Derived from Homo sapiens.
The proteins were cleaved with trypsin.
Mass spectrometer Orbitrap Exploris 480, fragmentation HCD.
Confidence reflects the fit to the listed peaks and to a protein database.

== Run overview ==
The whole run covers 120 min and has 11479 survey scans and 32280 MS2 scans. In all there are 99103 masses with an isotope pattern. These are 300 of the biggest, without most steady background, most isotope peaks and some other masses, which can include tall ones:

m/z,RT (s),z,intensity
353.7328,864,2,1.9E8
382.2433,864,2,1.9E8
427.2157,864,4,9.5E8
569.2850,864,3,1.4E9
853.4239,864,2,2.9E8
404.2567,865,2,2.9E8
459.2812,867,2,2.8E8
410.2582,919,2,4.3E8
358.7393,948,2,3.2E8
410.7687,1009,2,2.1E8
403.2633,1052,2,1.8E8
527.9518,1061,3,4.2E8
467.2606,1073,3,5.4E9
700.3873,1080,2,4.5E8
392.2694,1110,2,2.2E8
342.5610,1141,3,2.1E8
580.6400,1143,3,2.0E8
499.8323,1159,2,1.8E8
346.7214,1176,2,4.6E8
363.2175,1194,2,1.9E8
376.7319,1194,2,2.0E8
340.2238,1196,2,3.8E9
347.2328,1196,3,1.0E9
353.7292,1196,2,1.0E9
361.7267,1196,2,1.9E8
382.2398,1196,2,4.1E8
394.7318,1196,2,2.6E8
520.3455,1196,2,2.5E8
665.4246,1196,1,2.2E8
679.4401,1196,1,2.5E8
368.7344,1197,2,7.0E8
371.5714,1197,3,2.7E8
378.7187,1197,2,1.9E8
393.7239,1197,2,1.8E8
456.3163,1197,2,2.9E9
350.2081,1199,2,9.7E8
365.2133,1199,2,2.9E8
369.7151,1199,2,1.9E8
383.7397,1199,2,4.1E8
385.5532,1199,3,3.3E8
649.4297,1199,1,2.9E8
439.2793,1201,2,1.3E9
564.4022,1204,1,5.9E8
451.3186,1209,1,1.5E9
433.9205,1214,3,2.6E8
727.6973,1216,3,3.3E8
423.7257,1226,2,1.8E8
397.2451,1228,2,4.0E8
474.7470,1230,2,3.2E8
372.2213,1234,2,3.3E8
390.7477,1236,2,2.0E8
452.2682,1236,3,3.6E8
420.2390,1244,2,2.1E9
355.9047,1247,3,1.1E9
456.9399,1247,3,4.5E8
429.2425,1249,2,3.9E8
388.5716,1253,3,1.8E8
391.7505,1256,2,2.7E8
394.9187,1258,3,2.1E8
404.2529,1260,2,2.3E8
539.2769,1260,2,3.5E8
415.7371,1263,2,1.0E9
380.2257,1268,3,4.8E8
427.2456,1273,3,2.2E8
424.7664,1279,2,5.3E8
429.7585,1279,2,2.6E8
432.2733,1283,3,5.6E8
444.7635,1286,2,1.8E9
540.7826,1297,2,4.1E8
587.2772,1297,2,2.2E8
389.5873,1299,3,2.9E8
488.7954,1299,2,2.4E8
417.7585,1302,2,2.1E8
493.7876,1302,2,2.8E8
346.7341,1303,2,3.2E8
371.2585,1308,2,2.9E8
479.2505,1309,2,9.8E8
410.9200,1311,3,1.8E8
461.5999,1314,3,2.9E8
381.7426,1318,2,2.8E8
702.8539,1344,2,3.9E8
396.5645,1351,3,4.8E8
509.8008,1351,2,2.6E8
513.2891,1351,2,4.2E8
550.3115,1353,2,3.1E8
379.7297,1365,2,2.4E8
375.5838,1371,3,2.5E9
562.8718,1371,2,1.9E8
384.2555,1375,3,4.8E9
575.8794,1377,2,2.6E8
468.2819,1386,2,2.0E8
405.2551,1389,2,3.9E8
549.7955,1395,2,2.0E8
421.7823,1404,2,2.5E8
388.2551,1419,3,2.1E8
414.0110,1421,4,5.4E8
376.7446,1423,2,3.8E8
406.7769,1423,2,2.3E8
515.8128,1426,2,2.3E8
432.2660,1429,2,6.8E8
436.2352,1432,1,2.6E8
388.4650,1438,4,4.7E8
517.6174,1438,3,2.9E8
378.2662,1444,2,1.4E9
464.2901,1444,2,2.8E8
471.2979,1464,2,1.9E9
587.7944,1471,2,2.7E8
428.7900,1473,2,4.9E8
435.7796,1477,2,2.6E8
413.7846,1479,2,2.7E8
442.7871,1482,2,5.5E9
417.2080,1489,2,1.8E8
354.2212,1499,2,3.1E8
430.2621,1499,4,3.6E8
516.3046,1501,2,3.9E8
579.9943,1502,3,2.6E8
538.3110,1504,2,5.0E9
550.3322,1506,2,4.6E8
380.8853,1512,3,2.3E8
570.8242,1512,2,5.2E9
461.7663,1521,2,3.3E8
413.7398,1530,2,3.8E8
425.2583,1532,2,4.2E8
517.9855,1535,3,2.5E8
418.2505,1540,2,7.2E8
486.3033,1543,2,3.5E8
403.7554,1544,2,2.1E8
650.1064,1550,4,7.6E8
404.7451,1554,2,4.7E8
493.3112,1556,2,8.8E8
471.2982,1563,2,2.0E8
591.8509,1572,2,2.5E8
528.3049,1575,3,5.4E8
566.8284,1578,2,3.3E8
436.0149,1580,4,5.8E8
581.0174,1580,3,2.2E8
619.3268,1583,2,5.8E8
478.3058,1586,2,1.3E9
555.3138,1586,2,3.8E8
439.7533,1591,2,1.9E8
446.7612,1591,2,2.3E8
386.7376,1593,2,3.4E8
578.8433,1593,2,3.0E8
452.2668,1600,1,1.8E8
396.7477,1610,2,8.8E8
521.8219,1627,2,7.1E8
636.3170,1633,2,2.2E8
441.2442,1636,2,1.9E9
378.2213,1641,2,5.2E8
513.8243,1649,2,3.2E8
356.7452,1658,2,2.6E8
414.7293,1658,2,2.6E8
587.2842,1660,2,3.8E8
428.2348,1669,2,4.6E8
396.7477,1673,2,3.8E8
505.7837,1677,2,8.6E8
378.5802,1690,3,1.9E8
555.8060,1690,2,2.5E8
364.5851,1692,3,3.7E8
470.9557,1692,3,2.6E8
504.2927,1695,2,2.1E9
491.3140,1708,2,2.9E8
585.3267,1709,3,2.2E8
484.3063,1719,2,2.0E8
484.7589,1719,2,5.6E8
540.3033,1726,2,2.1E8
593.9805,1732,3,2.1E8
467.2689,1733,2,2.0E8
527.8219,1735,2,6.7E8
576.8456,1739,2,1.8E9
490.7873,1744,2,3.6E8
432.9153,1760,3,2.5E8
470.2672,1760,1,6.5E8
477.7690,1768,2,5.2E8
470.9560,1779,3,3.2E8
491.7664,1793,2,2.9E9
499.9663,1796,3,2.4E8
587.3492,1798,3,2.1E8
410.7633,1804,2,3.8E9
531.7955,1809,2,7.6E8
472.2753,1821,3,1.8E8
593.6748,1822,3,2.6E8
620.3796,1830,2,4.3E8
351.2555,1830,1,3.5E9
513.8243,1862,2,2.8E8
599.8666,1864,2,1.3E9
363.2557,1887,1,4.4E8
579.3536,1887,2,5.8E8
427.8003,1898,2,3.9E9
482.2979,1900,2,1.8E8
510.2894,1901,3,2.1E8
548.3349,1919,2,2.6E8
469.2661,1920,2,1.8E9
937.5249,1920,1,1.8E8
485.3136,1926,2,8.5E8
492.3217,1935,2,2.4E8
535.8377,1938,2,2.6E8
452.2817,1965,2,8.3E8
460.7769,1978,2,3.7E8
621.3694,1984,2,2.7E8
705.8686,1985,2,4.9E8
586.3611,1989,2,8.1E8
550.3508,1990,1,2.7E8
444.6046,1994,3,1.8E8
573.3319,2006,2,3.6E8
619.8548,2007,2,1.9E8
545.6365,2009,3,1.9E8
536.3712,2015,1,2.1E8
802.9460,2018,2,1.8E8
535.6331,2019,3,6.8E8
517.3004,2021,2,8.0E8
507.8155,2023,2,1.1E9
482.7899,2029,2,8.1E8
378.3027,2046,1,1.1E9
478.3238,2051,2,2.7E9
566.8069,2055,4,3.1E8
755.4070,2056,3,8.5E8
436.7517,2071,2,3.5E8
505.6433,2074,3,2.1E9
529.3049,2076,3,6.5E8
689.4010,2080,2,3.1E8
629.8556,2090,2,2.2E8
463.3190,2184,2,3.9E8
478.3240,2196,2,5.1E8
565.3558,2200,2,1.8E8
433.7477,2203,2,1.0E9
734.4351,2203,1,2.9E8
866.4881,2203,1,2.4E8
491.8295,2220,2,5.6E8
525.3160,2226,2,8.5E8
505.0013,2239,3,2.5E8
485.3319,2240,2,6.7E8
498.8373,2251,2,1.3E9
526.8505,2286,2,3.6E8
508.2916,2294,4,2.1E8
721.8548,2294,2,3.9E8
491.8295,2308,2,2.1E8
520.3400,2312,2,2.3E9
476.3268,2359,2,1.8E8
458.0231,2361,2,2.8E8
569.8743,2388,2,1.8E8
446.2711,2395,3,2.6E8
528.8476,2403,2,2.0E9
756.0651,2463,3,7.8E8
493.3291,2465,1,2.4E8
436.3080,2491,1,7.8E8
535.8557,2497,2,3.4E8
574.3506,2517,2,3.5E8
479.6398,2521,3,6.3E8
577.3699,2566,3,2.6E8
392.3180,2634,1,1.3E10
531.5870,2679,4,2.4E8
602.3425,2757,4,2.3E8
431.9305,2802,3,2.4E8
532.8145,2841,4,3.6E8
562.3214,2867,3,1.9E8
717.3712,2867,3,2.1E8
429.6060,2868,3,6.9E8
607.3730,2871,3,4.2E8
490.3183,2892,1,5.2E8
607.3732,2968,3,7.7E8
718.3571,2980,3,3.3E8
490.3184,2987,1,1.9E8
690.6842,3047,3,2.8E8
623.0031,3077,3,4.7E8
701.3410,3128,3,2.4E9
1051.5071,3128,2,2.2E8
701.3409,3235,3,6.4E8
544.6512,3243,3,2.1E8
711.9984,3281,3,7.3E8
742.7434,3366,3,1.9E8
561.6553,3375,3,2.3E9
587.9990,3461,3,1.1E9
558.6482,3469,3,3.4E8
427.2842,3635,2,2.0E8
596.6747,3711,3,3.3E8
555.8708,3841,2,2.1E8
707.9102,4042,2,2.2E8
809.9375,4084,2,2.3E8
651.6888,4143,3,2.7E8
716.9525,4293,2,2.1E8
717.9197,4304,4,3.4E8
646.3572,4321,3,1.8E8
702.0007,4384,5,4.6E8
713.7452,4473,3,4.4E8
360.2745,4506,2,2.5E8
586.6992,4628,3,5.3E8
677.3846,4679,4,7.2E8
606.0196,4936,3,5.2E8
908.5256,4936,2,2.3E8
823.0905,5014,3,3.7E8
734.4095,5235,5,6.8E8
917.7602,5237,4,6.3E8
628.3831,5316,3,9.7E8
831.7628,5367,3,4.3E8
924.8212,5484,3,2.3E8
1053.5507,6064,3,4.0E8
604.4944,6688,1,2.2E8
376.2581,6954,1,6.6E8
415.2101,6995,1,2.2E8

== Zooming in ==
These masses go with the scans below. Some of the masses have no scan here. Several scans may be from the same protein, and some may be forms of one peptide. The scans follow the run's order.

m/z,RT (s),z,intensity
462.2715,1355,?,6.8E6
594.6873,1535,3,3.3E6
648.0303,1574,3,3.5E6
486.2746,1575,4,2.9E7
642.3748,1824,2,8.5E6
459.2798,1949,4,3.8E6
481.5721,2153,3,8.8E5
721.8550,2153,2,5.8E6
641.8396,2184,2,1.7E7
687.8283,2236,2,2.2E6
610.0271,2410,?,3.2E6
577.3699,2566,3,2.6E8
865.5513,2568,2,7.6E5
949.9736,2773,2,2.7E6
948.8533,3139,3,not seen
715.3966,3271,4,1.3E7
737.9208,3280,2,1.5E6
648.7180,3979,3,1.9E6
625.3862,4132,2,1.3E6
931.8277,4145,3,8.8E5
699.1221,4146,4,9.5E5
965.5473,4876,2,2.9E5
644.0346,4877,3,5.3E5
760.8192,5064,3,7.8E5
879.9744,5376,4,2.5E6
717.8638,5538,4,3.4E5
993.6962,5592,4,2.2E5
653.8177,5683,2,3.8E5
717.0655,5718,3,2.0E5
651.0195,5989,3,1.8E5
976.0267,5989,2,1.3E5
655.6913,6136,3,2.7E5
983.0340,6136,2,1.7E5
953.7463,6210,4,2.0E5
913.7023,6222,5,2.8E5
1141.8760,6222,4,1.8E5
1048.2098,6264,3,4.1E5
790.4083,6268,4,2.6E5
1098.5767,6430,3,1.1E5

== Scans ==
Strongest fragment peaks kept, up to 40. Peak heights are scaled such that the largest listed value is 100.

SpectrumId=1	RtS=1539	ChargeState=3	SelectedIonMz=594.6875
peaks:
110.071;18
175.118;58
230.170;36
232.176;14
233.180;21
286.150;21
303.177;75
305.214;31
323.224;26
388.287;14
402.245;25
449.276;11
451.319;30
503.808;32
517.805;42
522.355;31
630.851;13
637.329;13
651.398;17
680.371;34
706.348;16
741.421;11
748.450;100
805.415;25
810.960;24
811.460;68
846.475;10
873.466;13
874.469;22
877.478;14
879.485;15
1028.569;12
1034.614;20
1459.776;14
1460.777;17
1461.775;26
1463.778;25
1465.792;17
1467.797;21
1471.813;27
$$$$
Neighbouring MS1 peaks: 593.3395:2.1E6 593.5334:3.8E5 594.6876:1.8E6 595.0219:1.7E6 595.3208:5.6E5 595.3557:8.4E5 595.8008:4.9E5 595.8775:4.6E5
Plausible peptides:
1. (+304.21)-C(+57.02)K(+304.21)HPEAK(+304.21) (0.99)
Protein: Albumin (ALB, P02768)
Labelled peaks:
- imm(H), 110.071
- whole tag, 305.214
- b2++, 449.276
- y1, 451.319
- b3++, 517.805
- y2, 522.355
- b5++, 630.851
- y3, 651.398
- y4, 748.450

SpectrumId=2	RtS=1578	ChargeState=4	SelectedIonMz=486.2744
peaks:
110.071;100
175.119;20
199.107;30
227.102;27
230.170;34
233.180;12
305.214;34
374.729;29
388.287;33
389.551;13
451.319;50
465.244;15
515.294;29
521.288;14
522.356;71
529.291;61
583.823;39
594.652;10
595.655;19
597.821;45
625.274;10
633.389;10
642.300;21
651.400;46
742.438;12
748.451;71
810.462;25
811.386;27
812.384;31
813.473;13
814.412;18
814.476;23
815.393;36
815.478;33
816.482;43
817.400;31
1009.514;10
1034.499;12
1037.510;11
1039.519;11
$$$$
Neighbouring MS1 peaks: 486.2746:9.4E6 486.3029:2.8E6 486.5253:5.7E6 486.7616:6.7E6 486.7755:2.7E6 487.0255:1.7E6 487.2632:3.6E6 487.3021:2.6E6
Relative to scan 1, the neutral mass is about 160.03 Da heavier. The peaks in common include that scan's y1, y2, y3 and y4. Moved by the same mass, divided by the ion's charge: that scan's b2++ to 529.291 (b3++ here), b3++ to 597.821 (b4++ here).
Plausible peptides:
1. (+304.21)-C(+57.02)C(+57.02)K(+304.21)HPEAK(+304.21) (0.99)
Protein: Albumin (ALB, P02768)
Labelled peaks:
- imm(H), 110.071
- internal PE-CO, 199.107
- internal PE, 227.102
- whole tag, 305.214
- y4++, 374.729
- y1, 451.319
- b1, 465.244
- y2, 522.356
- b3++, 529.291
- b4++, 597.821
- b2, 625.274
- y3-H2O, 633.389
- y3, 651.400
- y4, 748.451

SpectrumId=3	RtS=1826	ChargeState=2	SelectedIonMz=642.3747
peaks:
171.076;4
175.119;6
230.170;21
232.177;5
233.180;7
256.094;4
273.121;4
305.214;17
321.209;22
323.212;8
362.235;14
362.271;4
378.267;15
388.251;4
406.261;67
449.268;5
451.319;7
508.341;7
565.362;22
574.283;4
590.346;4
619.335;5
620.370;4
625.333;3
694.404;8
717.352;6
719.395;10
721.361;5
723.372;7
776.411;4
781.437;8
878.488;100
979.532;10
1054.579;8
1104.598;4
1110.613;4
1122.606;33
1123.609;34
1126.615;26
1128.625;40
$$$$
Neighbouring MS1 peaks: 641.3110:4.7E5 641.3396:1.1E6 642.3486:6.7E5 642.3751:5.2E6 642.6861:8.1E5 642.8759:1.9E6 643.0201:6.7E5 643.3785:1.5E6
Plausible peptides:
1. (+304.21)-TPSEGGK(+304.21) (0.99)
Protein: Peroxisomal multifunctional enzyme type 2 (HSD17B4, P51659)
Labelled peaks:
- whole tag, 305.214
- a1, 378.267
- b1, 406.261
- y1, 451.319
- y2, 508.341
- y3, 565.362
- b3, 590.346
- y4, 694.404
- b4, 719.395
- b5, 776.411
- y5, 781.437
- y6, 878.488

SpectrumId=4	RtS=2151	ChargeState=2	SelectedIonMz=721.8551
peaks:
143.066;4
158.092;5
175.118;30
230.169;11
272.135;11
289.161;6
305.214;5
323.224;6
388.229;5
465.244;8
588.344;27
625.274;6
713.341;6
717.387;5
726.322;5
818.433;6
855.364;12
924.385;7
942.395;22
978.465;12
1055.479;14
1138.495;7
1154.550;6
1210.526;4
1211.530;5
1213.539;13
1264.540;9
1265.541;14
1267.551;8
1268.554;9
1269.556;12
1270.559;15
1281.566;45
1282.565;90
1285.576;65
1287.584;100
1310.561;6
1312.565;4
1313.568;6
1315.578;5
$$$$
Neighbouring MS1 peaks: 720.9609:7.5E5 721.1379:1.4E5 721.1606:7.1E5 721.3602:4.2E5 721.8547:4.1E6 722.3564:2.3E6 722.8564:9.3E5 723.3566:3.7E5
Plausible peptides:
1. (+304.21)-C(+57.02)C(+57.02)TESLVNR (0.99)
Protein: Albumin (ALB, P02768)
Labelled peaks:
- y1-NH3, 158.092
- y1, 175.118
- y2-NH3, 272.135
- y2, 289.161
- whole tag, 305.214
- y3, 388.229
- b1, 465.244
- y5, 588.344
- b2, 625.274
- precursor-NH3++, 713.341
- y6, 717.387
- b3, 726.322
- y7, 818.433
- b4, 855.364
- b5-H2O, 924.385
- b5, 942.395
- y8, 978.465
- b6, 1055.479
- b7, 1154.550

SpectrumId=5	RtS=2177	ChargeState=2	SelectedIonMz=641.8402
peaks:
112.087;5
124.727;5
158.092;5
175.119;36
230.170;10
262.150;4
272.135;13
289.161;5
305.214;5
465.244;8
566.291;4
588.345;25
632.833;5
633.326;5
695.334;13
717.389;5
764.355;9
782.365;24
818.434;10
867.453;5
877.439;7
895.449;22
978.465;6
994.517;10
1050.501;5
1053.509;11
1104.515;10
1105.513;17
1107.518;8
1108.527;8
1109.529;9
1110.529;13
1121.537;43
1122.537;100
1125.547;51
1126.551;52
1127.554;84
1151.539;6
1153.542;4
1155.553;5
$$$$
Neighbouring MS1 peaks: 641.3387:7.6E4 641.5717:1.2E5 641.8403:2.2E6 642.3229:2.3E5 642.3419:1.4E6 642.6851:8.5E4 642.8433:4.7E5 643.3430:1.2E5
Against scan 4, this peptide measures about 160.03 Da lighter. The peaks in common include scan 4's b1, y1, y2, y5, y6 and y7. Moved by the same mass: scan 4's b3 to 566.291 (b2 here), b4 to 695.334 (b3 here), b5 to 782.365 (b4 here), b6 to 895.449 (b5 here), b7 to 994.517 (b6 here).
Plausible peptides:
1. (+304.21)-C(+57.02)TESLVNR (0.99)
Protein: Albumin (ALB, P02768)
Labelled peaks:
- imm(R-NH3), 112.087
- y1-NH3, 158.092
- y1, 175.119
- y2-NH3, 272.135
- y2, 289.161
- whole tag, 305.214
- b1, 465.244
- b2, 566.291
- y5, 588.345
- precursor-H2O++, 632.833
- precursor-NH3++, 633.326
- b3, 695.334
- y6, 717.389
- b4-H2O, 764.355
- b4, 782.365
- y7, 818.434
- a5, 867.453
- b5-H2O, 877.439
- b5, 895.449
- b6, 994.517

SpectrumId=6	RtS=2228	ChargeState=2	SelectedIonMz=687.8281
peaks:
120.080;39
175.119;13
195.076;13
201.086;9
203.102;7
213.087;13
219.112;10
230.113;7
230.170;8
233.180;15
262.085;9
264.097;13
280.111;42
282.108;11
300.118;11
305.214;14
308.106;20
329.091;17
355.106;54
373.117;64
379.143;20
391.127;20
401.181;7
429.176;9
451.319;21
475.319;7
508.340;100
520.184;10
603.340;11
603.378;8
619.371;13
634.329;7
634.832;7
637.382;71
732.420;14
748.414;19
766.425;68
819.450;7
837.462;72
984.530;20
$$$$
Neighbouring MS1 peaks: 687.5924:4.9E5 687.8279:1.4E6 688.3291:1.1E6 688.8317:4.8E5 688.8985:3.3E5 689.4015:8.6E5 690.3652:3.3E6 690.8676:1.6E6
Plausible peptides:
1. ETC(+57.02)FAEEGK(+304.21) (0.99)
Protein: Albumin (ALB, P02768)
Labelled peaks:
- imm(F), 120.080
- internal AE, 201.086
- a2, 203.102
- b2-H2O, 213.087
- internal FA, 219.112
- internal TC(+57.02), 262.085
- internal C(+57.02)F-CO, 280.111
- whole tag, 305.214
- internal C(+57.02)F, 308.106
- b3-H2O, 373.117
- internal C(+57.02)FA, 379.143
- b3, 391.127
- y1, 451.319
- y2, 508.340
- b4-H2O, 520.184
- y3-H2O, 619.371
- y3, 637.382
- y4-H2O, 748.414
- y4, 766.425
- y5-H2O, 819.450
- y5, 837.462
- y6, 984.530

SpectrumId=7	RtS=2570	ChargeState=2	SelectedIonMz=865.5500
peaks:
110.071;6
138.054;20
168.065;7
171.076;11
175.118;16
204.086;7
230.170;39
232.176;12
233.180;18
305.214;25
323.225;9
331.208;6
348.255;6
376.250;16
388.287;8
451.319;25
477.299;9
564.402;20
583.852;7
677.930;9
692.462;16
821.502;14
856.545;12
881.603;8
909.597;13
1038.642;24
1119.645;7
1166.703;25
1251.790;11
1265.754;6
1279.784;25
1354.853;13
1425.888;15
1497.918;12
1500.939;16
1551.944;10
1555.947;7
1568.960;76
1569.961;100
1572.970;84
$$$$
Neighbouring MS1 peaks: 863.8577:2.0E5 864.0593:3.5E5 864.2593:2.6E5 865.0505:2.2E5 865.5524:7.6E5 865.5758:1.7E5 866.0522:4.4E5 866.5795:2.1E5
Plausible peptides:
1. (+304.21)-ATK(+304.21)EQLK(+304.21) (0.99)
Protein: Albumin (ALB, P02768)
Labelled peaks:
- whole tag, 305.214
- a1, 348.255
- b1, 376.250
- y1, 451.319
- b2, 477.299
- y2, 564.402
- b5++, 583.852
- y6++, 677.930
- y3, 692.462
- y4, 821.502
- precursor-H2O++, 856.545
- a3, 881.603
- b3, 909.597
- b4, 1038.642
- b5, 1166.703
- a6, 1251.790
- b6, 1279.784
- y6, 1354.853

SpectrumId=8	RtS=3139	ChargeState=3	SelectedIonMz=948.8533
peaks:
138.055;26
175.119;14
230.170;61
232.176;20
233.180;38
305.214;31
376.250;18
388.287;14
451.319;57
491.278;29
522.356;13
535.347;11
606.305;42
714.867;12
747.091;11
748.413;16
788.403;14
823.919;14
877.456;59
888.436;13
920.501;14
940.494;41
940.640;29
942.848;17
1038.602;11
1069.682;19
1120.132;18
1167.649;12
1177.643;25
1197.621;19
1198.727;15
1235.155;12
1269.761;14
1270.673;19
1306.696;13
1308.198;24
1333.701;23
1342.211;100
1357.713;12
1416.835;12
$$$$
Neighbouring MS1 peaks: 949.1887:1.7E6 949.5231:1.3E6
Plausible peptides:
1. (+304.21)-ADDK(+304.21)ETC(+57.02)FAEEGK(+304.21)K(+304.21) (0.99)
Protein: Albumin (ALB, P02768)
Labelled peaks:
- whole tag, 305.214
- b1, 376.250
- y1, 451.319
- b2, 491.278
- y4++, 535.347
- b3, 606.305
- b7++, 714.867
- y11+++, 747.091
- internal EEGK(+304.21), 748.413
- b8++, 788.403
- b9++, 823.919
- b10++, 888.436
- y3, 940.640
- precursor-H2O+++, 942.848
- b4, 1038.602
- y4, 1069.682
- y11++, 1120.132
- b5, 1167.649
- y12++, 1177.643
- b13++, 1197.621
- y5, 1198.727
- y13++, 1235.155
- y6, 1269.761
- y7, 1416.835

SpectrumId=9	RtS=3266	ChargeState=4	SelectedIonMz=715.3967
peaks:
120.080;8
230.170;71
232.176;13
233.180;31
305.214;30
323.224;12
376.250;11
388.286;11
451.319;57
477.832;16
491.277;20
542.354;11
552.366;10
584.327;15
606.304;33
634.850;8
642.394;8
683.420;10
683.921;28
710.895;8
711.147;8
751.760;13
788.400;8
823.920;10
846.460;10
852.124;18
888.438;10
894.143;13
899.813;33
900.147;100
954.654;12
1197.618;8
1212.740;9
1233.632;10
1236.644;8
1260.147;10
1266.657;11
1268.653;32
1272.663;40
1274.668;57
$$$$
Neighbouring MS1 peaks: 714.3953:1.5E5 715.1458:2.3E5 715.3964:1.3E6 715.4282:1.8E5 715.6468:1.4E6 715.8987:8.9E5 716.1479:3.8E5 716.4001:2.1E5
Plausible peptides: no confident match

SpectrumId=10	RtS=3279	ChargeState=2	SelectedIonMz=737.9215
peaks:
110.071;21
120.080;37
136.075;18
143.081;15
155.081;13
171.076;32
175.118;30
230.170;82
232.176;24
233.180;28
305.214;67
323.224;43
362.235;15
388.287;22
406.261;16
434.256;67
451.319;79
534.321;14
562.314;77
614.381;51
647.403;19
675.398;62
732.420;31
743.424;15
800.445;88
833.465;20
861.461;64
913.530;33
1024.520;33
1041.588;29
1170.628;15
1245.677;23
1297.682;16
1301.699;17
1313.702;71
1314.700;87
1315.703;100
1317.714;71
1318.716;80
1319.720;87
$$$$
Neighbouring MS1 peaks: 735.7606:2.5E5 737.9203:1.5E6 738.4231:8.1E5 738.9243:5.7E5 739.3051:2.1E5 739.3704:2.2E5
Plausible peptides:
1. (+304.21)-EQLGEYK(+304.21) (0.99)
Protein: Albumin (ALB, P02768)
Labelled peaks:
- imm(Y), 136.075
- whole tag, 305.214
- a1, 406.261
- b1, 434.256
- y1, 451.319
- a2, 534.321
- b2, 562.314
- y2, 614.381
- a3, 647.403
- b3, 675.398
- b4, 732.420
- y3, 743.424
- y4, 800.445
- a5, 833.465
- b5, 861.461
- y5, 913.530
- b6, 1024.520
- y6, 1041.588

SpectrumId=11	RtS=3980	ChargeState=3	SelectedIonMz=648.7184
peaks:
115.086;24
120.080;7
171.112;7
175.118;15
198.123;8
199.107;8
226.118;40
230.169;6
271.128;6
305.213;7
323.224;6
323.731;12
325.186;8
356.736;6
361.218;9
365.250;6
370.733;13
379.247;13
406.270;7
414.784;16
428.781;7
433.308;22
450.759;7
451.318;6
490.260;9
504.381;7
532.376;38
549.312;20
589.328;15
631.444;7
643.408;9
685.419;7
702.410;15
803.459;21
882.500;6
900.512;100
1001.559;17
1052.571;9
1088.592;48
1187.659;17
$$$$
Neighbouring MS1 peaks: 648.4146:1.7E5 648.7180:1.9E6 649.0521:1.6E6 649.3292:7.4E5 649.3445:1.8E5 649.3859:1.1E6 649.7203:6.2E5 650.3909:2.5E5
Plausible peptides:
1. (+304.21)-KVPQVSTPTLVEVSR (0.55)
2. K(+304.21)VPQVSTPTLVEVSR (0.45)
Protein: Albumin (ALB, P02768)
Labelled peaks for the first candidate:
- internal TP-CO, 171.112
- y1, 175.118
- internal PQ-CO, 198.123
- internal TP, 199.107
- internal PQ, 226.118
- whole tag, 305.213
- internal VPQ, 325.186
- y3, 361.218
- b4-NH3++, 370.733
- b4++, 379.247
- b5++, 428.781
- b1, 433.308
- y8++, 450.759
- y4, 490.260
- a2, 504.381
- b2, 532.376
- y5, 589.328
- y6, 702.410
- y7, 803.459
- y8-H2O, 882.500
- y8, 900.512
- y9, 1001.559
- y10, 1088.592
- y11, 1187.659

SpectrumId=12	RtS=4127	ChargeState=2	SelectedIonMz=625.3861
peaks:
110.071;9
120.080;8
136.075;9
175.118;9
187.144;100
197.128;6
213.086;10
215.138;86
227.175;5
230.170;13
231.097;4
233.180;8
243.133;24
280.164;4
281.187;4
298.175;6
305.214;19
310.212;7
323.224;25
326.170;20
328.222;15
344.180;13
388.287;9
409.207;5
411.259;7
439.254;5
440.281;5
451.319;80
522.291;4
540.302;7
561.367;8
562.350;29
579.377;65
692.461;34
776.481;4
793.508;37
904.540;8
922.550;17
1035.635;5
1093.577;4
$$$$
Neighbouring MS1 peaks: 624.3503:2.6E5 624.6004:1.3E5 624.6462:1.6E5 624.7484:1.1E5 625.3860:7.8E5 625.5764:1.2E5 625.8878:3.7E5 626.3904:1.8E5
Plausible peptides:
1. TLLETLQK(+304.21) (0.99)
Protein: Prenylcysteine oxidase 1 (PCYOX1, Q9UHG3)
Labelled peaks:
- a2, 187.144
- b2-H2O, 197.128
- internal ET-H2O, 213.086
- b2, 215.138
- internal LL, 227.175
- internal ET, 231.097
- internal LE, 243.133
- whole tag, 305.214
- b3-H2O, 310.212
- internal LET-H2O, 326.170
- b3, 328.222
- internal LET, 344.180
- b4-H2O, 439.254
- y1, 451.319
- b5-H2O, 540.302
- y2-H2O, 561.367
- y2-NH3, 562.350
- y2, 579.377
- y3, 692.461
- y4-NH3, 776.481
- y4, 793.508
- y5-H2O, 904.540
- y5, 922.550
- y6, 1035.635

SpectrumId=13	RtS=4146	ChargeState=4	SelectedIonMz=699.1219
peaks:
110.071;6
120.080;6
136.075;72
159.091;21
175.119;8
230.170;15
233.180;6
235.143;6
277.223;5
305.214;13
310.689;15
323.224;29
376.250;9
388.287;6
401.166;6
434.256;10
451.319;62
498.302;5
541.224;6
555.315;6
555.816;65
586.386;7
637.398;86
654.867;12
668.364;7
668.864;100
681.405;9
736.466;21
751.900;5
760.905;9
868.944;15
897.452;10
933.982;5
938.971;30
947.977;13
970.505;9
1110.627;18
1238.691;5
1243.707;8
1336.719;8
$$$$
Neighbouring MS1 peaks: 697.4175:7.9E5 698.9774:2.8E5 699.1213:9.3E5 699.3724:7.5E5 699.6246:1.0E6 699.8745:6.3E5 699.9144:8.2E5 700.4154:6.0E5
Plausible peptides:
1. (+304.21)-EK(+304.21)EDPEPSTDGTYVWK(+304.21) (0.99)
Protein: Prenylcysteine oxidase 1 (PCYOX1, Q9UHG3)
Labelled peaks:
- imm(Y), 136.075
- imm(W), 159.091
- whole tag, 305.214
- y2-NH3++, 310.689
- internal PSTD, 401.166
- b1, 434.256
- y1, 451.319
- b3++, 498.302
- b4++, 555.816
- y2, 637.398
- b6++, 668.864
- y3, 736.466
- b8-H2O++, 751.900
- b8++, 760.905
- b10++, 868.944
- b11++, 897.452
- b12-H2O++, 938.971
- b12++, 947.977
- b4, 1110.627
- b6, 1336.719

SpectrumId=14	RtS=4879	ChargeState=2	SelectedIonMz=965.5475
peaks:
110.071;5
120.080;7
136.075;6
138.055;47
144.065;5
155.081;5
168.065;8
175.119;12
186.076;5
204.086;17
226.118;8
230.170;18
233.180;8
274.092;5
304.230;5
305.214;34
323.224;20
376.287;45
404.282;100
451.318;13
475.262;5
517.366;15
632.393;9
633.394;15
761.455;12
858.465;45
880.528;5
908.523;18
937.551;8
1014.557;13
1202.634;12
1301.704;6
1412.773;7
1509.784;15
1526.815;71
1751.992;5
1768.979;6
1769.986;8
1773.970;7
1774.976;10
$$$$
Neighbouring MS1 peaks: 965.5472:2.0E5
Plausible peptides:
1. (+304.21)-VPQVSTPTLVEVSRN (0.90)
Protein: Albumin (ALB, P02768)
Labelled peaks:
- internal PQ, 226.118
- whole tag, 305.214
- a1, 376.287
- b1, 404.282
- y4, 475.262
- y9, 1014.557
- y11, 1202.634
- y12, 1301.704
- y14-NH3, 1509.784
- y14, 1526.815

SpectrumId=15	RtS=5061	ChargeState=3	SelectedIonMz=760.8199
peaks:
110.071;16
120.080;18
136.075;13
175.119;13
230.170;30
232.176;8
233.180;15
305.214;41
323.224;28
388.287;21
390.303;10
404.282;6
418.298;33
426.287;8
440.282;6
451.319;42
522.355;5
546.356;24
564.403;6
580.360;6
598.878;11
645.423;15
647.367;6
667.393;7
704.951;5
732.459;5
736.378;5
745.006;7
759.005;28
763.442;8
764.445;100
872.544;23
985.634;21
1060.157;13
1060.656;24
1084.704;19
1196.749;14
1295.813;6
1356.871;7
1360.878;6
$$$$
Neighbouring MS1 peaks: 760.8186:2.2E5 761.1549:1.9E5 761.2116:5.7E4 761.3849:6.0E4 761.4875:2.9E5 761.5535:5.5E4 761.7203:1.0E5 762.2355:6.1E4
Plausible peptides:
1. (+304.21)-LQVNLLVK(+304.21)PSEK(+304.21) (0.99)
Protein: Platelet glycoprotein 4 (CD36, P16671)
Labelled peaks:
- whole tag, 305.214
- a1, 390.303
- b1, 418.298
- y1, 451.319
- b2, 546.356
- y2, 580.360
- y5++, 598.878
- b3, 645.423
- y3, 667.393
- y7++, 704.951
- b8++, 759.005
- y4, 764.445
- b5, 872.544
- b6, 985.634
- b7, 1084.704
- y5, 1196.749
- y6, 1295.813

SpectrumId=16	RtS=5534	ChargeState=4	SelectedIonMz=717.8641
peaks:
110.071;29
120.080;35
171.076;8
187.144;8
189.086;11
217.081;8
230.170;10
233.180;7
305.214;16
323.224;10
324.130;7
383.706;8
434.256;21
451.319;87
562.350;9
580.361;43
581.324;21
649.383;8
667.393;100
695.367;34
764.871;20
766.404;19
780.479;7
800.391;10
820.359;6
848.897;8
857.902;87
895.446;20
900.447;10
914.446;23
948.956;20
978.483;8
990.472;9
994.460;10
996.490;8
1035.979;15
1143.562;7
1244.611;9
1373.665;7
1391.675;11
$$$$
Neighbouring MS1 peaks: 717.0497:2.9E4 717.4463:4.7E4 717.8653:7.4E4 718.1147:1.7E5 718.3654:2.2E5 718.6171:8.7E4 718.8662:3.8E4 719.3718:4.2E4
Plausible peptides:
1. (+304.21)-EFNAETFTFHADIC(+57.02)TLSEK(+304.21) (0.99)
Protein: Albumin (ALB, P02768)
Labelled peaks:
- imm(H), 110.071
- imm(F), 120.080
- internal SE-CO, 189.086
- internal SE, 217.081
- whole tag, 305.214
- internal HAD, 324.130
- b1, 434.256
- y1, 451.319
- y2-H2O, 562.350
- y2, 580.361
- b2, 581.324
- y3-H2O, 649.383
- y3, 667.393
- b3, 695.367
- b10++, 764.871
- b4, 766.404
- y4, 780.479
- b11++, 800.391
- b12-H2O++, 848.897
- b12++, 857.902
- b5, 895.446
- b13++, 914.446
- b6-H2O, 978.483
- b14++, 994.460
- b6, 996.490
- b15-H2O++, 1035.979
- b7, 1143.562
- b8, 1244.611
- b9-H2O, 1373.665
- b9, 1391.675

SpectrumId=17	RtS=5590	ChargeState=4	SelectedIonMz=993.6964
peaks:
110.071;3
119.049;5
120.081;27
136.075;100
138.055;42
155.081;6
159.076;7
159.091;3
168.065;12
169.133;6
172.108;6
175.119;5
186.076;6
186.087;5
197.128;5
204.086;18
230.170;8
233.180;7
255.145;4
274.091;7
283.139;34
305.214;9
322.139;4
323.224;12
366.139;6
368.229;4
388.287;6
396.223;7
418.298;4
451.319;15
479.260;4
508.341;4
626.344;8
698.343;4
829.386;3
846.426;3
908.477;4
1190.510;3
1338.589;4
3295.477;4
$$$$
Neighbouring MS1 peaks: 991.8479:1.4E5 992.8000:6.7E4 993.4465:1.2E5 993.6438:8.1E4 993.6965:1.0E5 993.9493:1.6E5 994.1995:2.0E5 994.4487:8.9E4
Plausible peptides: no reliable match

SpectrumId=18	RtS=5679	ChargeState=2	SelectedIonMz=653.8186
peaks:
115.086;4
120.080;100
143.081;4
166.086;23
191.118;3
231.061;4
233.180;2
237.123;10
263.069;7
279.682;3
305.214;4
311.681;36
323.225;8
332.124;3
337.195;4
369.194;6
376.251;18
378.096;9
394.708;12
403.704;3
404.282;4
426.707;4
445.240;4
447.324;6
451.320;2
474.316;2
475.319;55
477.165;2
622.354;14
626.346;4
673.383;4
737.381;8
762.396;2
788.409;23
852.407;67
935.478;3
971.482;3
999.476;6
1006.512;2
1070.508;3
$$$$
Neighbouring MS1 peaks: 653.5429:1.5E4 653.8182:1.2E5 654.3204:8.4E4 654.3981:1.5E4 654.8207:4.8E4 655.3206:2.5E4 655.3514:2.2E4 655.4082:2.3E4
Plausible peptides:
1. (+304.21)-AVM(+15.99)DDFAAF (0.99)
Protein: Albumin (ALB, P02768)
Labelled peaks:
- internal AA-CO, 115.086
- imm(F), 120.080
- internal AA, 143.081
- y1, 166.086
- internal DD, 231.061
- y2, 237.123
- internal M(+15.99)D, 263.069
- whole tag, 305.214
- b1, 376.251
- internal M(+15.99)DD, 378.096
- a2, 447.324
- b2, 475.319
- internal VM(+15.99)DD, 477.165
- b3, 622.354
- b4-CH4SO, 673.383
- b4, 737.381
- b5-CH4SO, 788.409
- b5, 852.407
- b6-CH4SO, 935.478
- a6, 971.482
- b6, 999.476
- b7-CH4SO, 1006.512
- b7, 1070.508

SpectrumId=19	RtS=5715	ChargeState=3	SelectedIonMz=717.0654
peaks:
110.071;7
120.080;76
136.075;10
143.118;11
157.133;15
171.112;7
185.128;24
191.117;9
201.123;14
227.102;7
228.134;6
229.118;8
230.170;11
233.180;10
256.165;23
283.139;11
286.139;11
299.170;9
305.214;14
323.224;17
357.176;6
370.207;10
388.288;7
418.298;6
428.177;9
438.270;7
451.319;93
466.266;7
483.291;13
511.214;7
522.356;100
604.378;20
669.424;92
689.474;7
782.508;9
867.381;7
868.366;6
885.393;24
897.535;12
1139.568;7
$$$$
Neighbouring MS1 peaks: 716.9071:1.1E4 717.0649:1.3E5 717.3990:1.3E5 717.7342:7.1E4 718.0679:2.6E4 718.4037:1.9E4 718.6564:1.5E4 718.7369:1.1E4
Plausible peptides:
1. LAALNPESNTAGLDIFAK(+304.21) (0.99)
Protein: Chloride intracellular channel protein 1 (CLIC1, O00299)
Labelled peaks:
- imm(F), 120.080
- internal GL-CO, 143.118
- a2, 157.133
- internal GL, 171.112
- b2, 185.128
- internal LD-CO, 201.123
- internal PE, 227.102
- internal LN, 228.134
- internal LD, 229.118
- b3, 256.165
- internal GLD, 286.139
- internal ALN, 299.170
- whole tag, 305.214
- internal AGLD, 357.176
- internal AALN, 370.207
- internal NPES, 428.177
- y1, 451.319
- b5-NH3, 466.266
- b5, 483.291
- y2, 522.356
- y3, 669.424
- y4, 782.508
- y5, 897.535
- b12, 1139.568

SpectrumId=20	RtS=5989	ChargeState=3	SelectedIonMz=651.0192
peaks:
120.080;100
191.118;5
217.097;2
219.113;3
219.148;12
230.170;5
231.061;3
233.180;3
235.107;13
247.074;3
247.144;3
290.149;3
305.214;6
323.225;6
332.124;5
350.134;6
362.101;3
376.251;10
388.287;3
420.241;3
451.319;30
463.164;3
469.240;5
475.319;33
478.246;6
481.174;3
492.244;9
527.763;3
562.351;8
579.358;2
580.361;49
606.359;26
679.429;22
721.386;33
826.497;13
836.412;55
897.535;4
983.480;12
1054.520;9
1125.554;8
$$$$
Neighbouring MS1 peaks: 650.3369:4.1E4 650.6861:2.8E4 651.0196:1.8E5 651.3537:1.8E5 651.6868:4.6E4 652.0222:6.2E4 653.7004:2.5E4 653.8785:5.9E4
Plausible peptides:
1. (+304.21)-AVMDDFAAFVEK(+304.21) (0.99)
Protein: Albumin (ALB, P02768)
Labelled peaks:
- imm(F), 120.080
- internal FA-CO, 191.118
- internal FA, 219.113
- internal FV-CO, 219.148
- internal DD, 231.061
- internal MD, 247.074
- internal FV, 247.144
- internal FAA, 290.149
- whole tag, 305.214
- internal MDD, 362.101
- b1, 376.251
- y1, 451.319
- b2, 475.319
- y2-H2O, 562.351
- y2, 580.361
- b3, 606.359
- y3, 679.429
- b4, 721.386
- y4, 826.497
- b5, 836.412
- y5, 897.535
- b6, 983.480
- b7, 1054.520
- b8, 1125.554

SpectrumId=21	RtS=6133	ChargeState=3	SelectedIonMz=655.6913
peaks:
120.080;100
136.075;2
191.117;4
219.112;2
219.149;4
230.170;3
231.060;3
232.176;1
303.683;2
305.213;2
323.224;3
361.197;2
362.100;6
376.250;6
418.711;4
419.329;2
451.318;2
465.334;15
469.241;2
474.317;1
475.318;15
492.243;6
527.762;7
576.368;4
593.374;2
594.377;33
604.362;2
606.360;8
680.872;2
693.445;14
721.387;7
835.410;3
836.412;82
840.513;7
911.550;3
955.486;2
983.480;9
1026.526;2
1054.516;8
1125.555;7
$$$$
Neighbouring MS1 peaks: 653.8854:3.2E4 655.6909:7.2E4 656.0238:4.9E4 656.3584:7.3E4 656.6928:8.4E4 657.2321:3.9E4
Compared with scan 20, this peptide measures about 14.02 Da heavier. Shared peaks include scan 20's b2, b3, b4, b5, b6, b7, b8 and y1. Shifted by that mass: scan 20's y2 to 594.377, y3 to 693.445, y4 to 840.513, y5 to 911.550.
Plausible peptides:
1. (+304.21)-AVMDDFAAFVE(+14.02)K(+304.21) (0.90)
Protein: Albumin (ALB, P02768)
Labelled peaks:
- imm(F), 120.080
- internal FA-CO, 191.117
- internal FA, 219.112
- internal DD, 231.060
- whole tag, 305.213
- internal MDD, 362.100
- b1, 376.250
- y1, 451.318
- b2, 475.318
- y2-H2O, 576.368
- y2, 594.377
- b3, 606.360
- y3, 693.445
- b4, 721.387
- b5, 836.412
- y4, 840.513
- y5, 911.550
- a6, 955.486
- b6, 983.480
- a7, 1026.526
- b7, 1054.516
- b8, 1125.555

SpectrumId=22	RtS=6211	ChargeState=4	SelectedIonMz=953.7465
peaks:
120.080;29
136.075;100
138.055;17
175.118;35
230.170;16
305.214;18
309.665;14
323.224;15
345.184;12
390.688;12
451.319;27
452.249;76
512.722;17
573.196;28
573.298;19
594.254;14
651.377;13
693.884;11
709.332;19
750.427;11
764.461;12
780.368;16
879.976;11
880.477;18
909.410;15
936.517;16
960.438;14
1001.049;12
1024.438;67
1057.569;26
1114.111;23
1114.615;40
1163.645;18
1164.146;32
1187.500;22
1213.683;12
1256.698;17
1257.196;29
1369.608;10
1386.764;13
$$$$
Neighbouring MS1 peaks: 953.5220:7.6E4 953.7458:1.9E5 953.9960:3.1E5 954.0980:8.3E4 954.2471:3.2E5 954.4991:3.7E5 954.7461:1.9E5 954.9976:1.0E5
Plausible peptides:
1. (+304.21)-M(+15.99)PC(+57.02)AEDYLSVVLNQLC(+57.02)VLHE(+14.02)K(+304.21)TPVSDR (0.80)
2. other (0.20)
Protein: Albumin (ALB, P02768), if the peptide is right
Labelled peaks:
- imm(Y), 136.075
- y1, 175.118
- whole tag, 305.214
- b1, 452.249
- internal PC(+57.02)AED, 573.196
- y5, 573.298
- y9++, 693.884
- b3, 709.332
- y10++, 750.427
- b4, 780.368
- y12++, 879.976
- y12++ isotope, 880.477
- b5, 909.410
- y13++, 936.517
- b6-CH4SO, 960.438
- b6, 1024.438
- y15++, 1057.569
- y16++, 1114.111
- y16++ isotope, 1114.615
- y17++, 1163.645
- y17++ isotope, 1164.146
- b7, 1187.500
- y19++, 1256.698
- y19++ isotope, 1257.196
- b9-H2O, 1369.608
- y9, 1386.764

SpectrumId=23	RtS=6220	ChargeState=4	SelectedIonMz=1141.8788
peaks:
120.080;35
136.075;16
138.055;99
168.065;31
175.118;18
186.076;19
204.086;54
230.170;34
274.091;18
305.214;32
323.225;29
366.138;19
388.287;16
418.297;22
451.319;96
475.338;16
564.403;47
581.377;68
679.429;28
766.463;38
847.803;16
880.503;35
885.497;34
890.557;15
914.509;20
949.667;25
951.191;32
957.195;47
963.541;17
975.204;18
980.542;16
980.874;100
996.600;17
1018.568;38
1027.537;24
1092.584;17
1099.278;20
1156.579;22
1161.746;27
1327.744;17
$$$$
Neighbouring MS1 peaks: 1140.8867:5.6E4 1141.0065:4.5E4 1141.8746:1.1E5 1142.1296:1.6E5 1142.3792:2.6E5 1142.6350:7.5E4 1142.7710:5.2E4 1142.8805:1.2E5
Plausible peptides:
1. (+304.21)-IVK(+304.21)PN(+0.98)GEK(+304.21)PDEFESGISQALLELEM(+15.99)NSDLK(+304.21) (0.98)
Protein: Small ribosomal subunit protein eS7 (RPS7, P62081)
Labelled peaks:
- imm(F), 120.080
- whole tag, 305.214
- b1, 418.297
- y1, 451.319
- b3++, 475.338
- y2, 564.403
- b5++, 581.377
- y3, 679.429
- y4, 766.463
- b15+++, 847.803
- y5, 880.503
- b16+++, 885.497
- b8++, 890.557
- b17+++, 914.509
- b3, 949.667
- b18+++, 957.195
- y6-CH4SO, 963.541
- b19+++, 980.874
- b10++, 996.600
- b20+++, 1018.568
- y6, 1027.537
- y7-CH4SO, 1092.584
- b22+++, 1099.278
- y7, 1156.579
- b5, 1161.746
- b16++, 1327.744

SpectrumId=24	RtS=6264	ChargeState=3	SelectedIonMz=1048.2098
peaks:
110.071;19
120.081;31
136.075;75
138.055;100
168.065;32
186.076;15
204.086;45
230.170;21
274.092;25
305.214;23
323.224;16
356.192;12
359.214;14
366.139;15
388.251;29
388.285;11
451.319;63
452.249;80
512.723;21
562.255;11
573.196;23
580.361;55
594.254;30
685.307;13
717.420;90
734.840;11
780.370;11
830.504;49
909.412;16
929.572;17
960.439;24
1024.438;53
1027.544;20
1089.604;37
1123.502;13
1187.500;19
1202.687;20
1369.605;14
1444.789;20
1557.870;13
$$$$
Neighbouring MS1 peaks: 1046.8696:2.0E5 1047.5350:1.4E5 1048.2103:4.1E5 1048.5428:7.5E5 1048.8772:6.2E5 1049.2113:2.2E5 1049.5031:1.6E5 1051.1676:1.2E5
Plausible peptides:
1. (+304.21)-M(+15.99)PC(+57.02)AEDYLSVVLNQLC(+57.02)VLHEK(+304.21) (0.99)
Protein: Albumin (ALB, P02768)
Labelled peaks:
- imm(H), 110.071
- imm(Y), 136.075
- whole tag, 305.214
- internal LNQ, 356.192
- y3++, 359.214
- y1, 451.319
- b1, 452.249
- internal PC(+57.02)AED, 573.196
- y2, 580.361
- y3, 717.420
- b4, 780.370
- y4, 830.504
- b5, 909.412
- y5, 929.572
- b6-CH4SO, 960.439
- b6, 1024.438
- y6, 1089.604
- b7-CH4SO, 1123.502
- b7, 1187.500
- y7, 1202.687
- b9-H2O, 1369.605
- y9, 1444.789
- y10, 1557.870

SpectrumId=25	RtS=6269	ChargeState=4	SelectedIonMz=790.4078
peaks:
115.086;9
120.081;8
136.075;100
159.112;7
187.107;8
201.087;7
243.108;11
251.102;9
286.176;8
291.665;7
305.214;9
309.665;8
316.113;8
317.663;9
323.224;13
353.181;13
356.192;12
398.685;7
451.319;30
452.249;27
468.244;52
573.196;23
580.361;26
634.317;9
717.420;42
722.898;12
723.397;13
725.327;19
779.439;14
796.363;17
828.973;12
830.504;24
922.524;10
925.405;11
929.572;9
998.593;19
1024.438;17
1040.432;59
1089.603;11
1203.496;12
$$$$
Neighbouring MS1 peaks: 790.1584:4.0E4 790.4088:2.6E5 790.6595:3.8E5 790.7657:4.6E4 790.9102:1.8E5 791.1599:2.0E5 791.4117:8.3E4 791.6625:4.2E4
Relative to scan 24, this peptide measures about 15.99 Da heavier. Recurring here: that scan's y1, y2, y3, y4, y5 and y6. Moved by the same mass: that scan's b1 to 468.244, b4 to 796.363, b5 to 925.405, b6 to 1040.432, b7 to 1203.496.
Plausible peptides:
1. (+304.21)-M(+31.99)PC(+57.02)AEDYLSVVLNQLC(+57.02)VLHEK(+304.21) (0.90)
Protein: Albumin (ALB, P02768)
Labelled peaks:
- imm(Y), 136.075
- internal SV-CO, 159.112
- internal SV, 187.107
- internal AE, 201.087
- internal NQ, 243.108
- internal SVV, 286.176
- whole tag, 305.214
- internal AED, 316.113
- internal LNQ, 356.192
- y1, 451.319
- b1, 468.244
- internal PC(+57.02)AED, 573.196
- y2, 580.361
- y3, 717.420
- y9++, 722.898
- y9++ isotope, 723.397
- b3, 725.327
- y10++, 779.439
- b4, 796.363
- y11++, 828.973
- y4, 830.504
- b5, 925.405
- y5, 929.572
- b6, 1040.432
- y6, 1089.603
- b7, 1203.496

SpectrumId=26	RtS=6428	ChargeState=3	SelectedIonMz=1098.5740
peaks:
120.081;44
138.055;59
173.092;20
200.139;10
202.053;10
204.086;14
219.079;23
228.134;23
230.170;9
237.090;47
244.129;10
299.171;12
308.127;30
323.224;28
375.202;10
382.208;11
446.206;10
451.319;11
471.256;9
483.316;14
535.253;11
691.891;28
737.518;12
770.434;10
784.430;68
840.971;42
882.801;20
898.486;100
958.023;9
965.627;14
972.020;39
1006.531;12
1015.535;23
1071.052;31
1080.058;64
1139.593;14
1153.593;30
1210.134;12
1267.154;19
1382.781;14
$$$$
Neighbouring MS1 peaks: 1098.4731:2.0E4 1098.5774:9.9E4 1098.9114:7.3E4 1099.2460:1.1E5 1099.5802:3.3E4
Plausible peptides:
1. (+304.21)-K(+304.21)LDTNSDGQLDFSEFLNLIGGLAM(+15.99)A (0.99)
Protein: Protein S100-A11 (S100A11, P31949)
Labelled peaks:
- imm(F), 120.081
- y2-CH4SO, 173.092
- internal LN-CO, 200.139
- y2-H2O, 219.079
- internal LN, 228.134
- y2, 237.090
- y3-CH4SO, 244.129
- internal GQL, 299.171
- y3, 308.127
- internal FLN, 375.202
- y6-CH4SO, 471.256
- b3++, 483.316
- y6, 535.253
- b7++, 691.891
- b1, 737.518
- b9++, 784.430
- b10++, 840.971
- b11++, 898.486
- b3, 965.627
- b12++, 972.020
- b13-H2O++, 1006.531
- b13++, 1015.535
- b14-H2O++, 1071.052
- b14++, 1080.058
- b15++, 1153.593
- b16++, 1210.134
- b17++, 1267.154
- b7, 1382.781

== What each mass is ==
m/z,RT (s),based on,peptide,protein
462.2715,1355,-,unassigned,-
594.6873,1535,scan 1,(+304.21)-C(+57.02)K(+304.21)HPEAK(+304.21),ALB
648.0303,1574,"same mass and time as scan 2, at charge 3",(+304.21)-C(+57.02)C(+57.02)K(+304.21)HPEAK(+304.21),ALB
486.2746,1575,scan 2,(+304.21)-C(+57.02)C(+57.02)K(+304.21)HPEAK(+304.21),ALB
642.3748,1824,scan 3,(+304.21)-TPSEGGK(+304.21),HSD17B4
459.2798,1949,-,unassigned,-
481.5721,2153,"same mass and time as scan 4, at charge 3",(+304.21)-C(+57.02)C(+57.02)TESLVNR,ALB
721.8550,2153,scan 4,(+304.21)-C(+57.02)C(+57.02)TESLVNR,ALB
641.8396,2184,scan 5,(+304.21)-C(+57.02)TESLVNR,ALB
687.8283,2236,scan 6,ETC(+57.02)FAEEGK(+304.21),ALB
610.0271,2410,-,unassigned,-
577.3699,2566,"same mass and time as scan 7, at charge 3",(+304.21)-ATK(+304.21)EQLK(+304.21),ALB
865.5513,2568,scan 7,(+304.21)-ATK(+304.21)EQLK(+304.21),ALB
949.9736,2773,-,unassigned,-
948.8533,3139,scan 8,(+304.21)-ADDK(+304.21)ETC(+57.02)FAEEGK(+304.21)K(+304.21),ALB
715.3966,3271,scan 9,unassigned,-
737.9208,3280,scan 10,(+304.21)-EQLGEYK(+304.21),ALB
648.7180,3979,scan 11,(+304.21)-KVPQVSTPTLVEVSR (site uncertain),ALB
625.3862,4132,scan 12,TLLETLQK(+304.21),PCYOX1
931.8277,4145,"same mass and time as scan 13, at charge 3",(+304.21)-EK(+304.21)EDPEPSTDGTYVWK(+304.21),PCYOX1
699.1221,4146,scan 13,(+304.21)-EK(+304.21)EDPEPSTDGTYVWK(+304.21),PCYOX1
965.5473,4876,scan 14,(+304.21)-VPQVSTPTLVEVSRN,ALB
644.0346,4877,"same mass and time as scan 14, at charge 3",(+304.21)-VPQVSTPTLVEVSRN,ALB
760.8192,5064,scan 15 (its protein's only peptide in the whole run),(+304.21)-LQVNLLVK(+304.21)PSEK(+304.21),CD36 (rests on one peptide)
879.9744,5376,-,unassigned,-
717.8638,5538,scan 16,(+304.21)-EFNAETFTFHADIC(+57.02)TLSEK(+304.21),ALB
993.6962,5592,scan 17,unassigned,-
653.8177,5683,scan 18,(+304.21)-AVM(+15.99)DDFAAF,ALB
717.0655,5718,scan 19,LAALNPESNTAGLDIFAK(+304.21),CLIC1
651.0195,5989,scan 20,(+304.21)-AVMDDFAAFVEK(+304.21),ALB
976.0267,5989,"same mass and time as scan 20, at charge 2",(+304.21)-AVMDDFAAFVEK(+304.21),ALB
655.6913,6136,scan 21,(+304.21)-AVMDDFAAFVE(+14.02)K(+304.21),ALB
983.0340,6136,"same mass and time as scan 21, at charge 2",(+304.21)-AVMDDFAAFVE(+14.02)K(+304.21),ALB
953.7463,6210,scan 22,(+304.21)-M(+15.99)PC(+57.02)AEDYLSVVLNQLC(+57.02)VLHE(+14.02)K(+304.21)TPVSDR (uncertain),"ALB, if the peptide is right"
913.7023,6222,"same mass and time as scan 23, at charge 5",(+304.21)-IVK(+304.21)PN(+0.98)GEK(+304.21)PDEFESGISQALLELEM(+15.99)NSDLK(+304.21),RPS7
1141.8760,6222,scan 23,(+304.21)-IVK(+304.21)PN(+0.98)GEK(+304.21)PDEFESGISQALLELEM(+15.99)NSDLK(+304.21),RPS7
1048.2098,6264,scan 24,(+304.21)-M(+15.99)PC(+57.02)AEDYLSVVLNQLC(+57.02)VLHEK(+304.21),ALB
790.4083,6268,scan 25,(+304.21)-M(+31.99)PC(+57.02)AEDYLSVVLNQLC(+57.02)VLHEK(+304.21),ALB
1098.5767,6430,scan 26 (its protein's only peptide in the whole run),(+304.21)-K(+304.21)LDTNSDGQLDFSEFLNLIGGLAM(+15.99)A,S100A11 (rests on one peptide)

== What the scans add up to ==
- Scans 1, 2, 4, 5, 6, 7, 8, 10, 11, 14, 16, 18, 20, 21, 24 and 25: 14 peptides of Albumin (ALB, P02768). These scans cover residues 420-426, 438-453, 461-468, 470-490, 500-508, 525-543, 563-581 and 585-598 of its 609 residues. Scan 22 may belong here too.
- Scans 12 and 13: 2 peptides of Prenylcysteine oxidase 1 (PCYOX1, Q9UHG3). These scans cover residues 198-205 and 391-406 of its 505 residues.